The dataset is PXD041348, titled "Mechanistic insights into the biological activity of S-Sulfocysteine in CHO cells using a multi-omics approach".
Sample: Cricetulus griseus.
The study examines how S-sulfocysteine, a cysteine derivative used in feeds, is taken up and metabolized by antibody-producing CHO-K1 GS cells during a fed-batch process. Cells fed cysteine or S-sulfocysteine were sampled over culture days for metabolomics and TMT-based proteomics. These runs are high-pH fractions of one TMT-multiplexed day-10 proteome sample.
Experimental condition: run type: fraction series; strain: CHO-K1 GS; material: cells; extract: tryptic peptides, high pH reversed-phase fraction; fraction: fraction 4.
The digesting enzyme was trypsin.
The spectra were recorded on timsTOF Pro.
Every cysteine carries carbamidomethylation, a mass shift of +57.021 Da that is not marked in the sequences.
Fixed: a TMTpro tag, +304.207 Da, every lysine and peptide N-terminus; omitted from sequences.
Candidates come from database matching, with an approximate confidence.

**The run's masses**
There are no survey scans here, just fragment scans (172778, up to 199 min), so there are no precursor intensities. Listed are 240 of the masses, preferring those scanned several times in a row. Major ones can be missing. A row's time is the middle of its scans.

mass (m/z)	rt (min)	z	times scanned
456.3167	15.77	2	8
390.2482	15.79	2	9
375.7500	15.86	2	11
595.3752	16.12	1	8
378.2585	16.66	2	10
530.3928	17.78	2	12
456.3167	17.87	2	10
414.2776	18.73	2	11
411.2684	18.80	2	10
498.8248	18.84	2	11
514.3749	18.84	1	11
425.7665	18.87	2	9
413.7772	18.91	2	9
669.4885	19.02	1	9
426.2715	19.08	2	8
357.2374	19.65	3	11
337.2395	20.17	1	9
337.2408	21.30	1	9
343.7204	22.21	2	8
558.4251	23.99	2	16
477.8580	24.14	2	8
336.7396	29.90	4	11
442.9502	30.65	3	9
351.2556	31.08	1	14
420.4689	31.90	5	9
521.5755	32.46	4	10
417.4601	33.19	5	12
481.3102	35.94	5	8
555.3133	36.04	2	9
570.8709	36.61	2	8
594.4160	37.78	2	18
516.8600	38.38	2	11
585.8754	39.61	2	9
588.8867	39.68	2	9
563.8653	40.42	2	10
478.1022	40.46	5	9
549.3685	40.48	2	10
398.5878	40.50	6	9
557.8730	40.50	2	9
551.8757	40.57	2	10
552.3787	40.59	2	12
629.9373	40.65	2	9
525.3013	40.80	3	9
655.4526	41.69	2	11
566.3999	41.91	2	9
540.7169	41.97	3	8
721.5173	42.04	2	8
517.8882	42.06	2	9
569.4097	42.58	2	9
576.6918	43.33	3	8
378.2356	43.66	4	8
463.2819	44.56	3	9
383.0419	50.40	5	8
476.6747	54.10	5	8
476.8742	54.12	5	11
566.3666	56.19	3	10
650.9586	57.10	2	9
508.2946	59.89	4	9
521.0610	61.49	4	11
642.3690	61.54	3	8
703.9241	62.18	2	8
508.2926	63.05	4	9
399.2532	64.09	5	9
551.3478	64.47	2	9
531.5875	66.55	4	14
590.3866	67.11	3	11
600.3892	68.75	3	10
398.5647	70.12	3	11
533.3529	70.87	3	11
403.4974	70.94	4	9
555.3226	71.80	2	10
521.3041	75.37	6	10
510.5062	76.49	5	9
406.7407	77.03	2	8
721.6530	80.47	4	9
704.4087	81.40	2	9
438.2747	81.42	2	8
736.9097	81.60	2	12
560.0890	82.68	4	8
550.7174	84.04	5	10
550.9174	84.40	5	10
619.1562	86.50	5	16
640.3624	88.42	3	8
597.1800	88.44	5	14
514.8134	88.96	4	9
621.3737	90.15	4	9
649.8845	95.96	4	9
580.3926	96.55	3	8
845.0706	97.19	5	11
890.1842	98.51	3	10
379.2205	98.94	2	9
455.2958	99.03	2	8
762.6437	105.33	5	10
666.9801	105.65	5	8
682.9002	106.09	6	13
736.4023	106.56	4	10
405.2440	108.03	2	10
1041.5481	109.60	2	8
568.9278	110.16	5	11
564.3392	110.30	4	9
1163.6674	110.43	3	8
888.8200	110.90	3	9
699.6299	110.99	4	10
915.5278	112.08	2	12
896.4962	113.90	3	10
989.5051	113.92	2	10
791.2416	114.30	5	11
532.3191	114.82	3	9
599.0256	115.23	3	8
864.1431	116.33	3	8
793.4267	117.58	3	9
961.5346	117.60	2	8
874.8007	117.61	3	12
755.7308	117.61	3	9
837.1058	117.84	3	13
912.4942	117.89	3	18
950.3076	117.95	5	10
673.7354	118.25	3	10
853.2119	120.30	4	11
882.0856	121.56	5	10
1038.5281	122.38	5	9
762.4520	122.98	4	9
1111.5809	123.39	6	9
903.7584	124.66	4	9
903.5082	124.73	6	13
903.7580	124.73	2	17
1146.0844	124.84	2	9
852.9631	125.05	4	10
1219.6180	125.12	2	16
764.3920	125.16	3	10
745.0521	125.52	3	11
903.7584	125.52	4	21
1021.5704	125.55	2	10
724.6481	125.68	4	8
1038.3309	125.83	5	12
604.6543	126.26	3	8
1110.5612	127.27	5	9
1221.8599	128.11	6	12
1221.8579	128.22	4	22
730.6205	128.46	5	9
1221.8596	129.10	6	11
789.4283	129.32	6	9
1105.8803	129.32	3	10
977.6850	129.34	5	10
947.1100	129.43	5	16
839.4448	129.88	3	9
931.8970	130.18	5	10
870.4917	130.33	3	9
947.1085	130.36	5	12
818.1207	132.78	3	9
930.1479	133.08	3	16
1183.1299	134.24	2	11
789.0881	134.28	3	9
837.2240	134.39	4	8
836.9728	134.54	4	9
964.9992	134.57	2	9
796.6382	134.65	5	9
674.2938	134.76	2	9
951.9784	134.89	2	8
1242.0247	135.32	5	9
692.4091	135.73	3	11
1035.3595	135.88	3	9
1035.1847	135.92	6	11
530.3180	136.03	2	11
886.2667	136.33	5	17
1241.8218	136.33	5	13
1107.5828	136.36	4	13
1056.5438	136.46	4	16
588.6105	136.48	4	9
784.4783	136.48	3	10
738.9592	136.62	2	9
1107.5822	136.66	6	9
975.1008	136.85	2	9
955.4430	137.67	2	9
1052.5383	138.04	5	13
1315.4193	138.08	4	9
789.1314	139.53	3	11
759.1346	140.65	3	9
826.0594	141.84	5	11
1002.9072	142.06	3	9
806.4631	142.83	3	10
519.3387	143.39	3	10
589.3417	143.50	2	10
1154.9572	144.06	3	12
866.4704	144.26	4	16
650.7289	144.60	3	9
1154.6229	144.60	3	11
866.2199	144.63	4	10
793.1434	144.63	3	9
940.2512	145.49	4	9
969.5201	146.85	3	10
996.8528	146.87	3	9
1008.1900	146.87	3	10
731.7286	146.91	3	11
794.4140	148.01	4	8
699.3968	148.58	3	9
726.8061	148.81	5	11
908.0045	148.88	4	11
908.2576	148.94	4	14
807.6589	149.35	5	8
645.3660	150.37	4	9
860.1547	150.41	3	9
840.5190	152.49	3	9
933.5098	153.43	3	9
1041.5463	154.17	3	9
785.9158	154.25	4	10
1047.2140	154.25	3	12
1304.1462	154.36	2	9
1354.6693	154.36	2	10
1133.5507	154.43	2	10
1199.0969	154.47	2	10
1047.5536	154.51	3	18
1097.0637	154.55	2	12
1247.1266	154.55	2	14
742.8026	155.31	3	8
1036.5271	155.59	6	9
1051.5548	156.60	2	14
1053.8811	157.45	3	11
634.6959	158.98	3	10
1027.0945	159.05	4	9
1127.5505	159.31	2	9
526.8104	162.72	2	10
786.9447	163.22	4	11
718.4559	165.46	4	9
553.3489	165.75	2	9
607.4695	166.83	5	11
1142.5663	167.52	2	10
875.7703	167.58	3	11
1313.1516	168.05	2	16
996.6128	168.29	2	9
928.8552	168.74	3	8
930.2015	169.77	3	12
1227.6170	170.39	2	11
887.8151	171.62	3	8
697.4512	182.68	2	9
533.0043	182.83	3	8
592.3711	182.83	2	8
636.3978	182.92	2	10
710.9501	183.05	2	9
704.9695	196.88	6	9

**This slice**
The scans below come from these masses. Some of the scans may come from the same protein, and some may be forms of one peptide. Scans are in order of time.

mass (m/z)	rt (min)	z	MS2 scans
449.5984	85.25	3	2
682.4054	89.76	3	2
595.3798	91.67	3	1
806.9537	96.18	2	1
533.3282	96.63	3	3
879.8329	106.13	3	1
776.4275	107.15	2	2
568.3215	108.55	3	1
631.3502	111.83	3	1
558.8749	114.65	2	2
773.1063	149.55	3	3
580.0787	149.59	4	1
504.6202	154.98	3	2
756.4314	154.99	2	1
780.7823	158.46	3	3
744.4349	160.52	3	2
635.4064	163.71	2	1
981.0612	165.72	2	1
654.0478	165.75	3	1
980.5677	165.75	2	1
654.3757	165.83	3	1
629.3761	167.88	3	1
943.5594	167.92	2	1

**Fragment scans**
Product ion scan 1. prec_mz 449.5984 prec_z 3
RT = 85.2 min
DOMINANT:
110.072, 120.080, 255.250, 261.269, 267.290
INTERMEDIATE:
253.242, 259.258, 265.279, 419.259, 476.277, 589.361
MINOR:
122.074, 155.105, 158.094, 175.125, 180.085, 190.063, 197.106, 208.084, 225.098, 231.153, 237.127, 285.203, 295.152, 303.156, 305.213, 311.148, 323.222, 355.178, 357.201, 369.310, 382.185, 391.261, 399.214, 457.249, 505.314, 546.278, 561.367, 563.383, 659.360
Likeliest peptide: NGLVLFSHR, 99%
Source protein: Chondroitin sulfate proteoglycan 4 (Cspg4, A0A9J7JMH9)
Peak labels:
ion	m/z
immonium H	110.07
immonium F	120.08
y(1)-NH3	158.09
y(2)-NH3	295.15
tag ion	305.21
y(3)-NH3	382.19
a(1)	391.26
y(3)	399.21
b(1)	419.26
b(2)	476.28
y(4)	546.28
a(3)	561.37
b(3)	589.36
y(5)	659.36

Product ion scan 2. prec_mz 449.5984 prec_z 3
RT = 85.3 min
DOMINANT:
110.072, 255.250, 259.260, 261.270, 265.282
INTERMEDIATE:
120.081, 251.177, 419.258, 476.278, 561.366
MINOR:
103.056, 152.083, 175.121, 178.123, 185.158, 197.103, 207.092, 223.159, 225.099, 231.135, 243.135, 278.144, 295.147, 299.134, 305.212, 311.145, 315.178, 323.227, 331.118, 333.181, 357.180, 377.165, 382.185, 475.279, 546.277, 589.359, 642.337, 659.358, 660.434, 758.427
The same precursor as scan 1 and at about the same time. The peaks in common include that scan's b(1), b(2), b(3), y(4) and y(5).
Likeliest peptide: NGLVLFSHR, 99%
Source protein: Chondroitin sulfate proteoglycan 4 (Cspg4, A0A9J7JMH9)
Peak labels:
ion	m/z
immonium H	110.07
immonium F	120.08
y(1)	175.12
internal SH-CO	197.10
internal SH	225.10
y(2)-NH3	295.15
tag ion	305.21
y(3)-NH3	382.19
b(1)	419.26
b(2)	476.28
y(4)	546.28
a(3)	561.37
b(3)	589.36
y(5)-NH3	642.34
y(5)	659.36
y(6)	758.43

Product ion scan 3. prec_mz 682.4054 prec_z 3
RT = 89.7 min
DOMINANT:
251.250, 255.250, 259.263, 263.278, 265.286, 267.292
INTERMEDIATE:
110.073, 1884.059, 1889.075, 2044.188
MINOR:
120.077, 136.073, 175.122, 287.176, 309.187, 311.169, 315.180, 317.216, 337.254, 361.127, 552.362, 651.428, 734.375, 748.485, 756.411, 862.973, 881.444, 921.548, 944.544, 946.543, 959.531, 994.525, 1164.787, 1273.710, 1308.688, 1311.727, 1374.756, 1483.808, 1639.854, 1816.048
Likeliest peptide: KSQVLFSVSQSAR, 90%
Source protein: Chondroitin sulfate proteoglycan 4 (Cspg4, A0A9J7JMH9)
Peak labels:
ion	m/z
y(3)-H2O	315.18
y(7)	734.38
y(8)	881.44
y(9)	994.53
y(12)	1308.69

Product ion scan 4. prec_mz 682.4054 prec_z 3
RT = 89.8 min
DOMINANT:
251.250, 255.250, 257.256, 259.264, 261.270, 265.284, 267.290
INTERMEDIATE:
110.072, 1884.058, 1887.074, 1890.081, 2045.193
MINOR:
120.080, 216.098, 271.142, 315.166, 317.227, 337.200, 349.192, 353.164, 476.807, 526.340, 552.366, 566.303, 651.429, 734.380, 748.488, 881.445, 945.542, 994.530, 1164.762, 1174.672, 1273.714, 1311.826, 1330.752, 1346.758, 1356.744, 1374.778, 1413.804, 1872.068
Same precursor as scan 3 and at about the same time. Recurring here: scan 3's y(7), y(8) and y(9).
Likeliest peptide: KSQVLFSVSQSAR, 90%
Source protein: Chondroitin sulfate proteoglycan 4 (Cspg4, A0A9J7JMH9)
Peak labels:
ion	m/z
immonium F	120.08
b(3)++	476.81
b(4)++	526.34
y(7)	734.38
y(8)	881.45
y(9)	994.53
b(5)	1164.76
b(6)	1311.83
precursor	2045.19

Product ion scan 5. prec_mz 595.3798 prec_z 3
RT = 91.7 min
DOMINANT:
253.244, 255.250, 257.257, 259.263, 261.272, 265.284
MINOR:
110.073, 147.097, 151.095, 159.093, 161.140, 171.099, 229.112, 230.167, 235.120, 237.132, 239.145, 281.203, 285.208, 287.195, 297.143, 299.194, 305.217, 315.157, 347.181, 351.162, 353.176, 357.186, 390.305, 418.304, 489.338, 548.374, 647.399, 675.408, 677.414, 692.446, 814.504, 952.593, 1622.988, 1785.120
Likeliest peptide: LAWKEPK, 90%
Source protein: Chondroitin sulfate proteoglycan 4 (Cspg4, A0A9J7JMH9)
Peak labels:
ion	m/z
immonium W	159.09
tag ion	305.22
a(1)	390.31
b(1)	418.30
b(2)	489.34
y(2)	548.37
b(3)	675.41
y(3)	677.41

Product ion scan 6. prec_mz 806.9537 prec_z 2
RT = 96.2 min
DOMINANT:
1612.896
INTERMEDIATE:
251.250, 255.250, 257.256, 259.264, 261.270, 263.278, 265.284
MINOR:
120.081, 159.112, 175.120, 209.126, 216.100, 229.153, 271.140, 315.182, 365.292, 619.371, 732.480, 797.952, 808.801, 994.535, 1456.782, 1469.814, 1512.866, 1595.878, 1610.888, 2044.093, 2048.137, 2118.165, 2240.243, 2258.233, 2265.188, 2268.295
Likeliest peptide: SQVLFSVSQSAR, 60%
Source protein: Chondroitin sulfate proteoglycan 4 (Cspg4, A0A9J7JMH9), if the peptide is right
Peak labels:
ion	m/z
immonium F	120.08
y(1)	175.12
y(3)-H2O	315.18
b(3)	619.37
precursor-H2O++	797.95
y(9)	994.54
precursor	1612.90

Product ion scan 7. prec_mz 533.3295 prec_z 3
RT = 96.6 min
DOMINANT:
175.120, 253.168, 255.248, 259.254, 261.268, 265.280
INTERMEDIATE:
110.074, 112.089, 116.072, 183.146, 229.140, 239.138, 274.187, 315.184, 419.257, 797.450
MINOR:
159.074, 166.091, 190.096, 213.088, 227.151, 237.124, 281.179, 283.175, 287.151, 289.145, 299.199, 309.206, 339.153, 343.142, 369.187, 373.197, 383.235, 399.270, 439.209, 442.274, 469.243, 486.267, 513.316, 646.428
Likeliest peptide: NLLRPLTPDVR, 90%
Source protein: Chondroitin sulfate proteoglycan 4 (Cspg4, A0A9J7JMH9)
Peak labels:
ion	m/z
y(1)	175.12
y(2)	274.19
b(1)	419.26
y(4)-NH3	469.24
y(4)	486.27
y(7)	797.45

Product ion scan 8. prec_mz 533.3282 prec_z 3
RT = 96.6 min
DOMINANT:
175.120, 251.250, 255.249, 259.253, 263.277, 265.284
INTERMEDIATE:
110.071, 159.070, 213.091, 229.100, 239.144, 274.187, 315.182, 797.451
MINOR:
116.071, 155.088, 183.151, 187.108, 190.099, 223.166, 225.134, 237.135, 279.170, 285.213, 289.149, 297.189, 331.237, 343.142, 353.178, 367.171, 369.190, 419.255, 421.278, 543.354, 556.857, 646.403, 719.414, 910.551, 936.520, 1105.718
The same precursor as scan 7 and at about the same time. Recurring here: scan 7's b(1), y(1), y(2) and y(7).
Likeliest peptide: NLLRPLTPDVR, 90%
Source protein: Chondroitin sulfate proteoglycan 4 (Cspg4, A0A9J7JMH9)
Peak labels:
ion	m/z
y(1)	175.12
y(2)	274.19
b(1)	419.26
b(7)++	556.86
y(7)	797.45
y(8)-NH3	936.52

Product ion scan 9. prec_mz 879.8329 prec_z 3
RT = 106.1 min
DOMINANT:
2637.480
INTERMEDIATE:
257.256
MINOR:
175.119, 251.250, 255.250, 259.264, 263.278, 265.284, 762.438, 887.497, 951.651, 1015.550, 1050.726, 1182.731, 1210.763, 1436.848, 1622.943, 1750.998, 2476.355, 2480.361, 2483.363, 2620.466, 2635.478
Likeliest peptide: KLTVCPESVQPLSSQSLR, 90%
Source protein: Chondroitin sulfate proteoglycan 4 (Cspg4, A0A9J7JMH9)
Peak labels:
ion	m/z
y(1)	175.12
b(8)++	762.44
y(8)	887.50
b(3)	951.65
y(9)	1015.55
b(4)	1050.73
b(5)	1210.76
b(7)	1436.85
b(9)	1622.94
b(10)	1751.00
precursor	2637.48

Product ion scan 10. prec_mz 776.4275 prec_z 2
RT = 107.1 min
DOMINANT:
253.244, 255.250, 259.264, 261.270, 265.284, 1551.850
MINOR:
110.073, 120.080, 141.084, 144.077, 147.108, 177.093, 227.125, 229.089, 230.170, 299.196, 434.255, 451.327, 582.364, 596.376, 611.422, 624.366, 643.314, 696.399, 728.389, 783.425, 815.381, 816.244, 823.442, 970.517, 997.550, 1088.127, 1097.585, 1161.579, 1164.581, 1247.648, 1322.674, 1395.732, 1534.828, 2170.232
Likeliest peptide: EFFQNMK, 90%
Source protein: Glyoxylate reductase/hydroxypyruvate reductase (Grhpr, A0A3L7I372)
Peak labels:
ion	m/z
immonium F	120.08
b(1)	434.26
y(2)	582.36
y(3)	696.40
b(3)	728.39
precursor	1551.85

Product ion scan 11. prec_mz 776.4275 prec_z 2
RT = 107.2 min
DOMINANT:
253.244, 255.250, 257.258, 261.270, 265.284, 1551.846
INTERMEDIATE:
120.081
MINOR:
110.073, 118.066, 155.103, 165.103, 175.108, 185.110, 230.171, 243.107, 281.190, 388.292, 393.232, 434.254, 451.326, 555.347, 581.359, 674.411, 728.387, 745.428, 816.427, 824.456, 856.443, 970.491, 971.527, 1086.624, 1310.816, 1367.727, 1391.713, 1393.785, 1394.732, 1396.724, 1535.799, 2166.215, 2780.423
Likeliest peptide: EFFQNMK, 90%
Source protein: Glyoxylate reductase/hydroxypyruvate reductase (Grhpr, A0A3L7I372)
Peak labels:
ion	m/z
immonium F	120.08
b(1)	434.25
b(3)	728.39
y(4)	824.46
b(4)	856.44
b(5)	970.49
y(5)	971.53
precursor	1551.85

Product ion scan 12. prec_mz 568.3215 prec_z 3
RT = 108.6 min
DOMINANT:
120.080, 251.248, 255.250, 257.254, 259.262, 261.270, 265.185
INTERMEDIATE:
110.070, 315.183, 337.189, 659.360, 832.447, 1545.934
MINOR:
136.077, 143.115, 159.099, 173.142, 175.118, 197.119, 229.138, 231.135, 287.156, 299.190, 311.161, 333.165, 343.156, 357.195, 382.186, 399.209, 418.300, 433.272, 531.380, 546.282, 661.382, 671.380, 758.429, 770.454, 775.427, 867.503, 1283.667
Compared with scan 1, the neutral mass is about 356.17 Da heavier. Shared peaks include that scan's y(3), y(4) and y(5). Shifted by that mass: that scan's b(1) to 775.43 (b(4) here), b(2) to 832.45 (b(5) here).
Likeliest peptide: QLDNGLVLFSHR, 99%
Source protein: Chondroitin sulfate proteoglycan 4 (Cspg4, A0A9J7JMH9)
Peak labels:
ion	m/z
immonium H	110.07
immonium F	120.08
y(1)	175.12
y(3)-NH3	382.19
y(3)	399.21
b(1)	433.27
y(4)	546.28
y(5)	659.36
b(3)	661.38
y(6)	758.43
b(4)	775.43
b(5)	832.45

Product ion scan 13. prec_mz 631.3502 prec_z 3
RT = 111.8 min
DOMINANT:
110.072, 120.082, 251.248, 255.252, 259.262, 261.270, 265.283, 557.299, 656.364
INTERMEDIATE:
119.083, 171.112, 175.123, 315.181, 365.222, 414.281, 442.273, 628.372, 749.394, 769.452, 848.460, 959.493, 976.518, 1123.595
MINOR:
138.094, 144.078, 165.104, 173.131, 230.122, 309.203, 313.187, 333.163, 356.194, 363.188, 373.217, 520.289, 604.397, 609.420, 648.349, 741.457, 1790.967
Likeliest peptide: HDVLFQVTQFPTR, 99%
Source protein: Chondroitin sulfate proteoglycan 4 (Cspg4, A0A9J7JMH9)
Peak labels:
ion	m/z
immonium H	110.07
immonium F	120.08
y(3)-NH3	356.19
y(3)	373.22
a(1)	414.28
b(1)	442.27
y(4)	520.29
b(2)	557.30
a(3)	628.37
y(5)	648.35
b(3)	656.36
a(4)	741.46
y(6)	749.39
b(4)	769.45
y(7)	848.46
y(8)-NH3	959.49
y(8)	976.52
y(9)	1123.60

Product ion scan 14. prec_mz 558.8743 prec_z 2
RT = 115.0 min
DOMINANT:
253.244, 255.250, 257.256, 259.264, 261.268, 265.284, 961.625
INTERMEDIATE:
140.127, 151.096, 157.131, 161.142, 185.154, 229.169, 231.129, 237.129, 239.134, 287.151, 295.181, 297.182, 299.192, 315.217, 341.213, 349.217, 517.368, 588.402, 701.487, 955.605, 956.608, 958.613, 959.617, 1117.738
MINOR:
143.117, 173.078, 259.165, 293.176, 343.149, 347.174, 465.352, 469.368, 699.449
Likeliest peptide: IVALLQR, 90%
Source protein: Proteasome activator complex subunit 1 (Psme1, A0A3L7GR72)
Peak labels:
ion	m/z
b(2)	517.37
b(3)	588.40
y(6)	699.45
b(4)	701.49

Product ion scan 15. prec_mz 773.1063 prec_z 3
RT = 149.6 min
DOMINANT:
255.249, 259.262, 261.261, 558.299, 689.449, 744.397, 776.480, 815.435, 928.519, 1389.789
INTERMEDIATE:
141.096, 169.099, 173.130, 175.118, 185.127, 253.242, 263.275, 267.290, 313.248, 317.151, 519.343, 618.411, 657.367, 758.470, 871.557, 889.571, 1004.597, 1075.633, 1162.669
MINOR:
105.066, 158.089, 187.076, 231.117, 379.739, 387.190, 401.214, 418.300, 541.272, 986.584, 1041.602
Likeliest peptide: ITVASLDASNLLASVPASQR, 99%
Source protein: Chondroitin sulfate proteoglycan 4 (Cspg4, A0A9J7JMH9)
Peak labels:
ion	m/z
y(1)	175.12
internal LA	185.13
b(1)	418.30
b(2)	519.34
y(5)-NH3	541.27
y(5)	558.30
b(3)	618.41
y(6)	657.37
b(4)	689.45
y(7)	744.40
b(5)-H2O	758.47
b(5)	776.48
y(8)	815.44
b(6)-H2O	871.56
b(6)	889.57
y(9)	928.52
b(7)-H2O	986.58
b(7)	1004.60
y(10)	1041.60
b(8)	1075.63
b(9)	1162.67
b(11)	1389.79

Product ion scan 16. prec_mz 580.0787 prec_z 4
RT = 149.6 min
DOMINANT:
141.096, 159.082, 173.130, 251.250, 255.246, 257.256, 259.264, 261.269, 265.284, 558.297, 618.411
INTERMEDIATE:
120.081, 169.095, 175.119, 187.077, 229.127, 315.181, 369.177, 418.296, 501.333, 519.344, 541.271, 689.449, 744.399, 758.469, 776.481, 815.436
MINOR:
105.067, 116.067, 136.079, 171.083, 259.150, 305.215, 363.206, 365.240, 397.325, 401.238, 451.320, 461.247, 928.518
Same neutral mass as scan 15, in a different charge state and at about the same time. Shared peaks include that scan's b(3), b(4), b(5), y(1), y(5), y(7), y(8) and y(9).
Likeliest peptide: ITVASLDASNLLASVPASQR, 99%
Source protein: Chondroitin sulfate proteoglycan 4 (Cspg4, A0A9J7JMH9)
Peak labels:
ion	m/z
y(1)	175.12
tag ion	305.22
b(1)	418.30
y(4)	461.25
b(2)-H2O	501.33
b(2)	519.34
y(5)-NH3	541.27
y(5)	558.30
b(3)	618.41
b(4)	689.45
y(7)	744.40
b(5)-H2O	758.47
b(5)	776.48
y(8)	815.44
y(9)	928.52

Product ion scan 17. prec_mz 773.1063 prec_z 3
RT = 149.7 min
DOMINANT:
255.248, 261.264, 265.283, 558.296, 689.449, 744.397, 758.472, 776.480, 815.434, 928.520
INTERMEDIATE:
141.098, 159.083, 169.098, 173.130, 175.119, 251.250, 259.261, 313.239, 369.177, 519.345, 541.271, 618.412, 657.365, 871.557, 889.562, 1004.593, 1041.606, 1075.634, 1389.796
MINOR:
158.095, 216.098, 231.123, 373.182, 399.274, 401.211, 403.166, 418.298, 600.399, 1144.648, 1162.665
Same precursor as scan 15 and at about the same time. Shared peaks include that scan's b(11), y(1), y(5), y(6), y(7), y(8), y(9) and y(10).
Likeliest peptide: ITVASLDASNLLASVPASQR, 99%
Source protein: Chondroitin sulfate proteoglycan 4 (Cspg4, A0A9J7JMH9)
Peak labels:
ion	m/z
y(1)-NH3	158.10
internal PA	169.10
y(1)	175.12
internal SQ	216.10
y(4)++	231.12
y(3)-NH3	373.18
b(1)	418.30
b(2)	519.35
y(5)-NH3	541.27
y(5)	558.30
b(3)-H2O	600.40
b(3)	618.41
y(6)	657.37
b(4)	689.45
y(7)	744.40
b(5)-H2O	758.47
b(5)	776.48
y(8)	815.43
b(6)-H2O	871.56
b(6)	889.56
y(9)	928.52
b(7)	1004.59
y(10)	1041.61
b(8)	1075.63
b(9)-H2O	1144.65
b(9)	1162.67
b(11)	1389.80

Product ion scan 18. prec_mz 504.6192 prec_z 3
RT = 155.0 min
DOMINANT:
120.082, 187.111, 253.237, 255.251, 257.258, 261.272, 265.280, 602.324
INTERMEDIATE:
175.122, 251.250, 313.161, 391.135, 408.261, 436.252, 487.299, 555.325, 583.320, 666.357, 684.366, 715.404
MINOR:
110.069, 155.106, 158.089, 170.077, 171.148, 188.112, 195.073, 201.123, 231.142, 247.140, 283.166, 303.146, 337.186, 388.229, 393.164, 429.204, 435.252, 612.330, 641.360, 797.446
Likeliest peptide: MFTLLDVVNR, 90%
Source protein: Chondroitin sulfate proteoglycan 4 (Cspg4, A0A9J7JMH9)
Peak labels:
ion	m/z
immonium F	120.08
y(1)-NH3	158.09
y(3)	388.23
a(1)	408.26
b(1)	436.25
y(4)	487.30
a(2)	555.33
b(2)	583.32
y(5)	602.32
b(3)-H2O	666.36
b(3)	684.37
y(6)	715.40
b(4)	797.45

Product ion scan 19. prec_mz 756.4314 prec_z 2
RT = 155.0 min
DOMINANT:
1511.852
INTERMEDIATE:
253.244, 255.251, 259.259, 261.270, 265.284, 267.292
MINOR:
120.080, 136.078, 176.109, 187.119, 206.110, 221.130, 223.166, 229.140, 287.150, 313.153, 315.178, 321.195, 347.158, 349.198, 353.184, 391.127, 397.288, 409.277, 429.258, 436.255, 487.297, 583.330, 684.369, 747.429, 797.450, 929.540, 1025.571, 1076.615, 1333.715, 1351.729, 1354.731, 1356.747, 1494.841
Same neutral mass as scan 18, at another charge and at about the same time. Recurring here: that scan's b(1), b(2), b(3), b(4) and y(4).
Likeliest peptide: MFTLLDVVNR, 90%
Source protein: Chondroitin sulfate proteoglycan 4 (Cspg4, A0A9J7JMH9)
Peak labels:
ion	m/z
immonium F	120.08
y(6)-H2O++	349.20
b(1)	436.26
y(4)	487.30
b(2)	583.33
b(3)	684.37
precursor-H2O++	747.43
b(4)	797.45
y(8)	929.54
b(6)	1025.57
y(9)	1076.62
precursor	1511.85

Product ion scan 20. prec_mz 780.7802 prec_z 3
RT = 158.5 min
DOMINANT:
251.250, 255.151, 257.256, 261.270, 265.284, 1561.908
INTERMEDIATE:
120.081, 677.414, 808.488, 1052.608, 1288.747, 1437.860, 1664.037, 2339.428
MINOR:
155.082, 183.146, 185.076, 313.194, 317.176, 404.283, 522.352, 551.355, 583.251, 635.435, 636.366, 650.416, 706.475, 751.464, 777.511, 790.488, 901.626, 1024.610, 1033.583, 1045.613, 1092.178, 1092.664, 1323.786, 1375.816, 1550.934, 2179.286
Likeliest peptide: VFVTGPFPPEGMAALAK, 99%
Source protein: Glyoxylate reductase/hydroxypyruvate reductase (Grhpr, A0A3L7I372)
Peak labels:
ion	m/z
immonium F	120.08
b(1)	404.28
y(2)	522.35
b(2)	551.36
y(3)	635.44
b(3)	650.42
y(4)	706.48
b(4)	751.46
y(5)	777.51
b(5)-H2O	790.49
b(5)	808.49
a(7)	1024.61
b(7)	1052.61
y(10)	1288.75

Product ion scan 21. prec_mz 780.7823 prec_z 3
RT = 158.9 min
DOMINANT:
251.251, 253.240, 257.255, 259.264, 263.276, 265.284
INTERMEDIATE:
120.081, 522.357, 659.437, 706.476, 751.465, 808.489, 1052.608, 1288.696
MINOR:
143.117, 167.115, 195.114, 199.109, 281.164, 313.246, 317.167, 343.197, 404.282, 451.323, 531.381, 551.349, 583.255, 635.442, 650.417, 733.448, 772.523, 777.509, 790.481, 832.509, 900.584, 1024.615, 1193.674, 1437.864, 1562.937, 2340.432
Same precursor as scan 20 and at about the same time. Shared peaks include scan 20's b(3), b(4), b(5), b(7), y(2), y(3), y(4) and y(5).
Likeliest peptide: VFVTGPFPPEGMAALAK, 99%
Source protein: Glyoxylate reductase/hydroxypyruvate reductase (Grhpr, A0A3L7I372)
Peak labels:
ion	m/z
immonium F	120.08
b(1)	404.28
y(1)	451.32
y(2)	522.36
b(2)	551.35
internal PPEGMA	583.26
y(3)	635.44
b(3)	650.42
y(4)	706.48
b(4)-H2O	733.45
b(4)	751.47
y(5)	777.51
b(5)-H2O	790.48
b(5)	808.49
a(7)	1024.62
b(7)	1052.61

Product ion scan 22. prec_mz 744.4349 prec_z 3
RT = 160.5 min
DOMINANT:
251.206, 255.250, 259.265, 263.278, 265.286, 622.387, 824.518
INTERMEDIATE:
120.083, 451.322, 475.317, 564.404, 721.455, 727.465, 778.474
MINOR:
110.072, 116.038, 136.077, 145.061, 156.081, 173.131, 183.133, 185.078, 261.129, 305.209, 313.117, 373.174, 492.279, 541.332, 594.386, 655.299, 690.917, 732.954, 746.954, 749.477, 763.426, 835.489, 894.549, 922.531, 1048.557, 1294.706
Likeliest peptide: GLFVGGSGSLDLPYLK, 99%
Source protein: Chondroitin sulfate proteoglycan 4 (Cspg4, A0A9J7JMH9)
Peak labels:
ion	m/z
immonium F	120.08
immonium Y	136.08
internal GS	145.06
internal GSLD	373.17
y(1)	451.32
b(2)	475.32
y(2)	564.40
a(3)	594.39
b(3)	622.39
b(4)	721.46
y(3)	727.47
b(5)	778.47
y(4)	824.52
b(6)	835.49
b(7)	922.53
b(9)-H2O	1048.56
b(11)	1294.71

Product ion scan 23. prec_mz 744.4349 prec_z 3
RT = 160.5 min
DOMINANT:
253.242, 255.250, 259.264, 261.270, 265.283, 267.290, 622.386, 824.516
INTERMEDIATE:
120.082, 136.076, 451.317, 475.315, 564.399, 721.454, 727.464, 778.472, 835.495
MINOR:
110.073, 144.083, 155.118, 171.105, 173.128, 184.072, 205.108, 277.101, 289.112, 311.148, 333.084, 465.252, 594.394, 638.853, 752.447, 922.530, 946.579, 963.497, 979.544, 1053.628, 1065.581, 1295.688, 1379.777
Same precursor as scan 22 and at about the same time. Recurring here: scan 22's b(4), b(5), b(6), b(7), y(1), y(2), y(3) and y(4).
Likeliest peptide: GLFVGGSGSLDLPYLK, 99%
Source protein: Chondroitin sulfate proteoglycan 4 (Cspg4, A0A9J7JMH9)
Peak labels:
ion	m/z
immonium F	120.08
immonium Y	136.08
internal GSGS	289.11
y(1)	451.32
b(2)	475.32
y(2)	564.40
a(3)	594.39
b(3)	622.39
b(4)	721.45
y(3)	727.46
b(5)	778.47
y(4)	824.52
b(6)	835.50
b(7)	922.53
b(8)	979.54
y(10)-NH3	1379.78

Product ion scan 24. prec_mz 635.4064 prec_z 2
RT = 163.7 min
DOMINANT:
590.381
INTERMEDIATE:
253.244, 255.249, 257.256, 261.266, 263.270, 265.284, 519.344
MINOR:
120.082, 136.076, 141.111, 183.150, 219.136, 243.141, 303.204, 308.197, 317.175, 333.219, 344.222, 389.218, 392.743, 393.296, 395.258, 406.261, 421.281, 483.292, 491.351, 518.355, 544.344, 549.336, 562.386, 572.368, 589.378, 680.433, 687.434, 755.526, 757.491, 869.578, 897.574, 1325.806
Likeliest peptide: TLAPPLLQI, 98%
Source protein: Chondroitin sulfate proteoglycan 4 (Cspg4, A0A9J7JMH9)
Peak labels:
ion	m/z
internal PPL	308.20
b(1)	406.26
internal PPLL	421.28
a(2)	491.35
b(2)	519.34
internal PPLLQ	549.34
a(3)	562.39
b(3)-H2O	572.37
b(3)	590.38
y(6)	680.43
b(4)	687.43
a(6)	869.58
b(6)	897.57

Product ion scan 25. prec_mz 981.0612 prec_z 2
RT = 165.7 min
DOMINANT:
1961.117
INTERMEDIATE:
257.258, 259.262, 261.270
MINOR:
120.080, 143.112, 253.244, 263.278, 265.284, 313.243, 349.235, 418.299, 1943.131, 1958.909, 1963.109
Likeliest peptide: NTMALLAAN[+0.9840]NLLAGLR, 25%; or NTMALLAANN[+0.9840]LLAGLR, 20%; or N[+0.9840]TMALLAANNLLAGLR, 10%
Source protein: Glyoxylate reductase/hydroxypyruvate reductase (Grhpr, A0A3L7I372), if the peptide is right
Peak labels for the first candidate:
ion	m/z
precursor	1961.12

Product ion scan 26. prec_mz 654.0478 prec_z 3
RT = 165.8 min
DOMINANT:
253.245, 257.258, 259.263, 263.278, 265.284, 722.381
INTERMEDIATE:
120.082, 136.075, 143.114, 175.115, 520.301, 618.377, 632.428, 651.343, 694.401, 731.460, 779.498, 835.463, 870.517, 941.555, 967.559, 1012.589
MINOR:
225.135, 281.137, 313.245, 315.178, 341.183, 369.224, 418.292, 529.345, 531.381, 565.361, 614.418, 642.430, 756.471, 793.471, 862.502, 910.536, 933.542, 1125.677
Likeliest peptide: NTMALLAANNLLAGLR, 99%
Source protein: Glyoxylate reductase/hydroxypyruvate reductase (Grhpr, A0A3L7I372)
Peak labels:
ion	m/z
b(2)	520.30
y(5)	529.35
y(6)	642.43
b(3)	651.34
b(4)	722.38
y(7)	756.47
b(5)	835.46
y(8)	870.52
y(9)	941.56
y(10)	1012.59
y(11)	1125.68
Another precursor seems to contribute: LLTFMGMAVENK [z=3] - b(2) 531.38, y(2) 565.36, b(3) 632.43, y(3) 694.40, b(4) 779.50, y(4) 793.47, b(5) 910.54, b(6) 967.56

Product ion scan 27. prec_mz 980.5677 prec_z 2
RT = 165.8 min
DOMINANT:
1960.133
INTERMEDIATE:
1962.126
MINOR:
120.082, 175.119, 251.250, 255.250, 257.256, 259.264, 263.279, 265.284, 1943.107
Likeliest peptide: NTMALLAANNLLAGLR, 60%
Source protein: Glyoxylate reductase/hydroxypyruvate reductase (Grhpr, A0A3L7I372), if the peptide is right
Peak labels:
ion	m/z
y(1)	175.12
precursor	1960.13

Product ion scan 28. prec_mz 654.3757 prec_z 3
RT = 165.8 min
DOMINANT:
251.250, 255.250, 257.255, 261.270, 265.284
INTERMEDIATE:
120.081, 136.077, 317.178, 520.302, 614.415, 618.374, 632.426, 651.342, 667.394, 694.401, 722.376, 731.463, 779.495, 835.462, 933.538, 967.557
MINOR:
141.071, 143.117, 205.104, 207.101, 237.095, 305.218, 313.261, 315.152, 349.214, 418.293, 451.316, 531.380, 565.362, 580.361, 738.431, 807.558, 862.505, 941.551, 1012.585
Likeliest peptide: NTMALLAANNLLAGLR picked at isotope +1, 60%
Source protein: Glyoxylate reductase/hydroxypyruvate reductase (Grhpr, A0A3L7I372), if the peptide is right
Peak labels:
ion	m/z
b(2)	520.30
b(3)	651.34
b(4)	722.38
b(5)	835.46
y(9)	941.55
y(10)	1012.59

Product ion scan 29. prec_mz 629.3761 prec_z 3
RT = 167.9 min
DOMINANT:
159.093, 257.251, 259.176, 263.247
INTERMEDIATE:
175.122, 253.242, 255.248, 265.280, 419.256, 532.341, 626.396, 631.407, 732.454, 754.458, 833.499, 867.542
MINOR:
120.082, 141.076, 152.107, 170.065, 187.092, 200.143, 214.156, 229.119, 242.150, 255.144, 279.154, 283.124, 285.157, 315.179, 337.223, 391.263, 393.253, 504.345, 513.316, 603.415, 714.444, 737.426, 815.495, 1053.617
Likeliest peptide: NLVTTWLQLQIPR, 99%
Source protein: Proteasome activator complex subunit 1 (Psme1, A0A3L7GR72)
Peak labels:
ion	m/z
immonium W	159.09
y(1)	175.12
internal LQ-CO	214.16
internal LQ	242.15
y(2)-NH3	255.14
a(1)	391.26
b(1)	419.26
a(2)	504.35
y(4)	513.32
b(2)	532.34
a(3)	603.42
y(5)	626.40
b(3)	631.41
b(4)-H2O	714.44
b(4)	732.45
y(6)-NH3	737.43
y(6)	754.46
b(5)-H2O	815.50
b(5)	833.50
y(7)	867.54
y(8)	1053.62

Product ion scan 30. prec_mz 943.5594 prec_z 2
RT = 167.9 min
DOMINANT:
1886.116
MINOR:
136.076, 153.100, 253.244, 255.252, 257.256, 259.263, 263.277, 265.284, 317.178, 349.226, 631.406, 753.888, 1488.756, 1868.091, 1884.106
Likeliest peptide: NLVTTWLQLQIPR, 55%
Source protein: Proteasome activator complex subunit 1 (Psme1, A0A3L7GR72), if the peptide is right
Peak labels:
ion	m/z
b(3)	631.41
precursor	1886.12

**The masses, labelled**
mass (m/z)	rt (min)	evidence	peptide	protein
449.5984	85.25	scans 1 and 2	NGLVLFSHR	Cspg4
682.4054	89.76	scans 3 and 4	KSQVLFSVSQSAR	Cspg4
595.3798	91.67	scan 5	LAWKEPK	Cspg4
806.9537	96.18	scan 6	SQVLFSVSQSAR (uncertain)	Cspg4, if the peptide is right
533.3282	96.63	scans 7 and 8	NLLRPLTPDVR	Cspg4
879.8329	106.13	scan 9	KLTVCPESVQPLSSQSLR	Cspg4
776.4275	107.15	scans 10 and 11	EFFQNMK	Grhpr
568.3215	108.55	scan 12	QLDNGLVLFSHR	Cspg4
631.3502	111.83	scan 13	HDVLFQVTQFPTR	Cspg4
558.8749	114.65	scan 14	IVALLQR	Psme1
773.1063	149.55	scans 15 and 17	ITVASLDASNLLASVPASQR	Cspg4
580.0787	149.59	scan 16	ITVASLDASNLLASVPASQR	Cspg4
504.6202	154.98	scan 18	MFTLLDVVNR	Cspg4
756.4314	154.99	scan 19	MFTLLDVVNR	Cspg4
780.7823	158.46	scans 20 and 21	VFVTGPFPPEGMAALAK	Grhpr
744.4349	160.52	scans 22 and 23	GLFVGGSGSLDLPYLK	Cspg4
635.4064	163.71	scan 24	TLAPPLLQI	Cspg4
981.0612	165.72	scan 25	NTMALLAAN[+0.9840]NLLAGLR (only a guess)	Grhpr, if the peptide is right
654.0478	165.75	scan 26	NTMALLAANNLLAGLR	Grhpr
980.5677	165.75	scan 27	NTMALLAANNLLAGLR (uncertain)	Grhpr, if the peptide is right
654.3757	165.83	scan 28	NTMALLAANNLLAGLR picked at isotope +1 (uncertain)	Grhpr, if the peptide is right
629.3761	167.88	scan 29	NLVTTWLQLQIPR	Psme1
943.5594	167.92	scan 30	NLVTTWLQLQIPR (uncertain)	Psme1, if the peptide is right

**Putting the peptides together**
- Scans 1, 2, 3, 4, 5, 7, 8, 9, 12, 13, 15, 16, 17, 18, 19, 22, 23 and 24: 11 peptides of Chondroitin sulfate proteoglycan 4 (Cspg4, A0A9J7JMH9). These scans cover residues 145-160, 179-189, 465-477, 493-502, 946-952, 1375-1383, 1539-1550, 1590-1607, 1724-1743 and 1746-1758 of its 2323 residues. Scan 6 may belong here too.
- Scans 10, 11, 20, 21 and 26: 3 peptides of Glyoxylate reductase/hydroxypyruvate reductase (Grhpr, A0A3L7I372). These scans cover residues 9-25, 229-235 and 303-318 of its 328 residues. Scans 25, 27 and 28 may belong here too.
- Scans 14 and 29: 2 peptides of Proteasome activator complex subunit 1 (Psme1, A0A3L7GR72). These scans cover residues 110-116 and 129-141 of its 249 residues. Scan 30 may belong here too.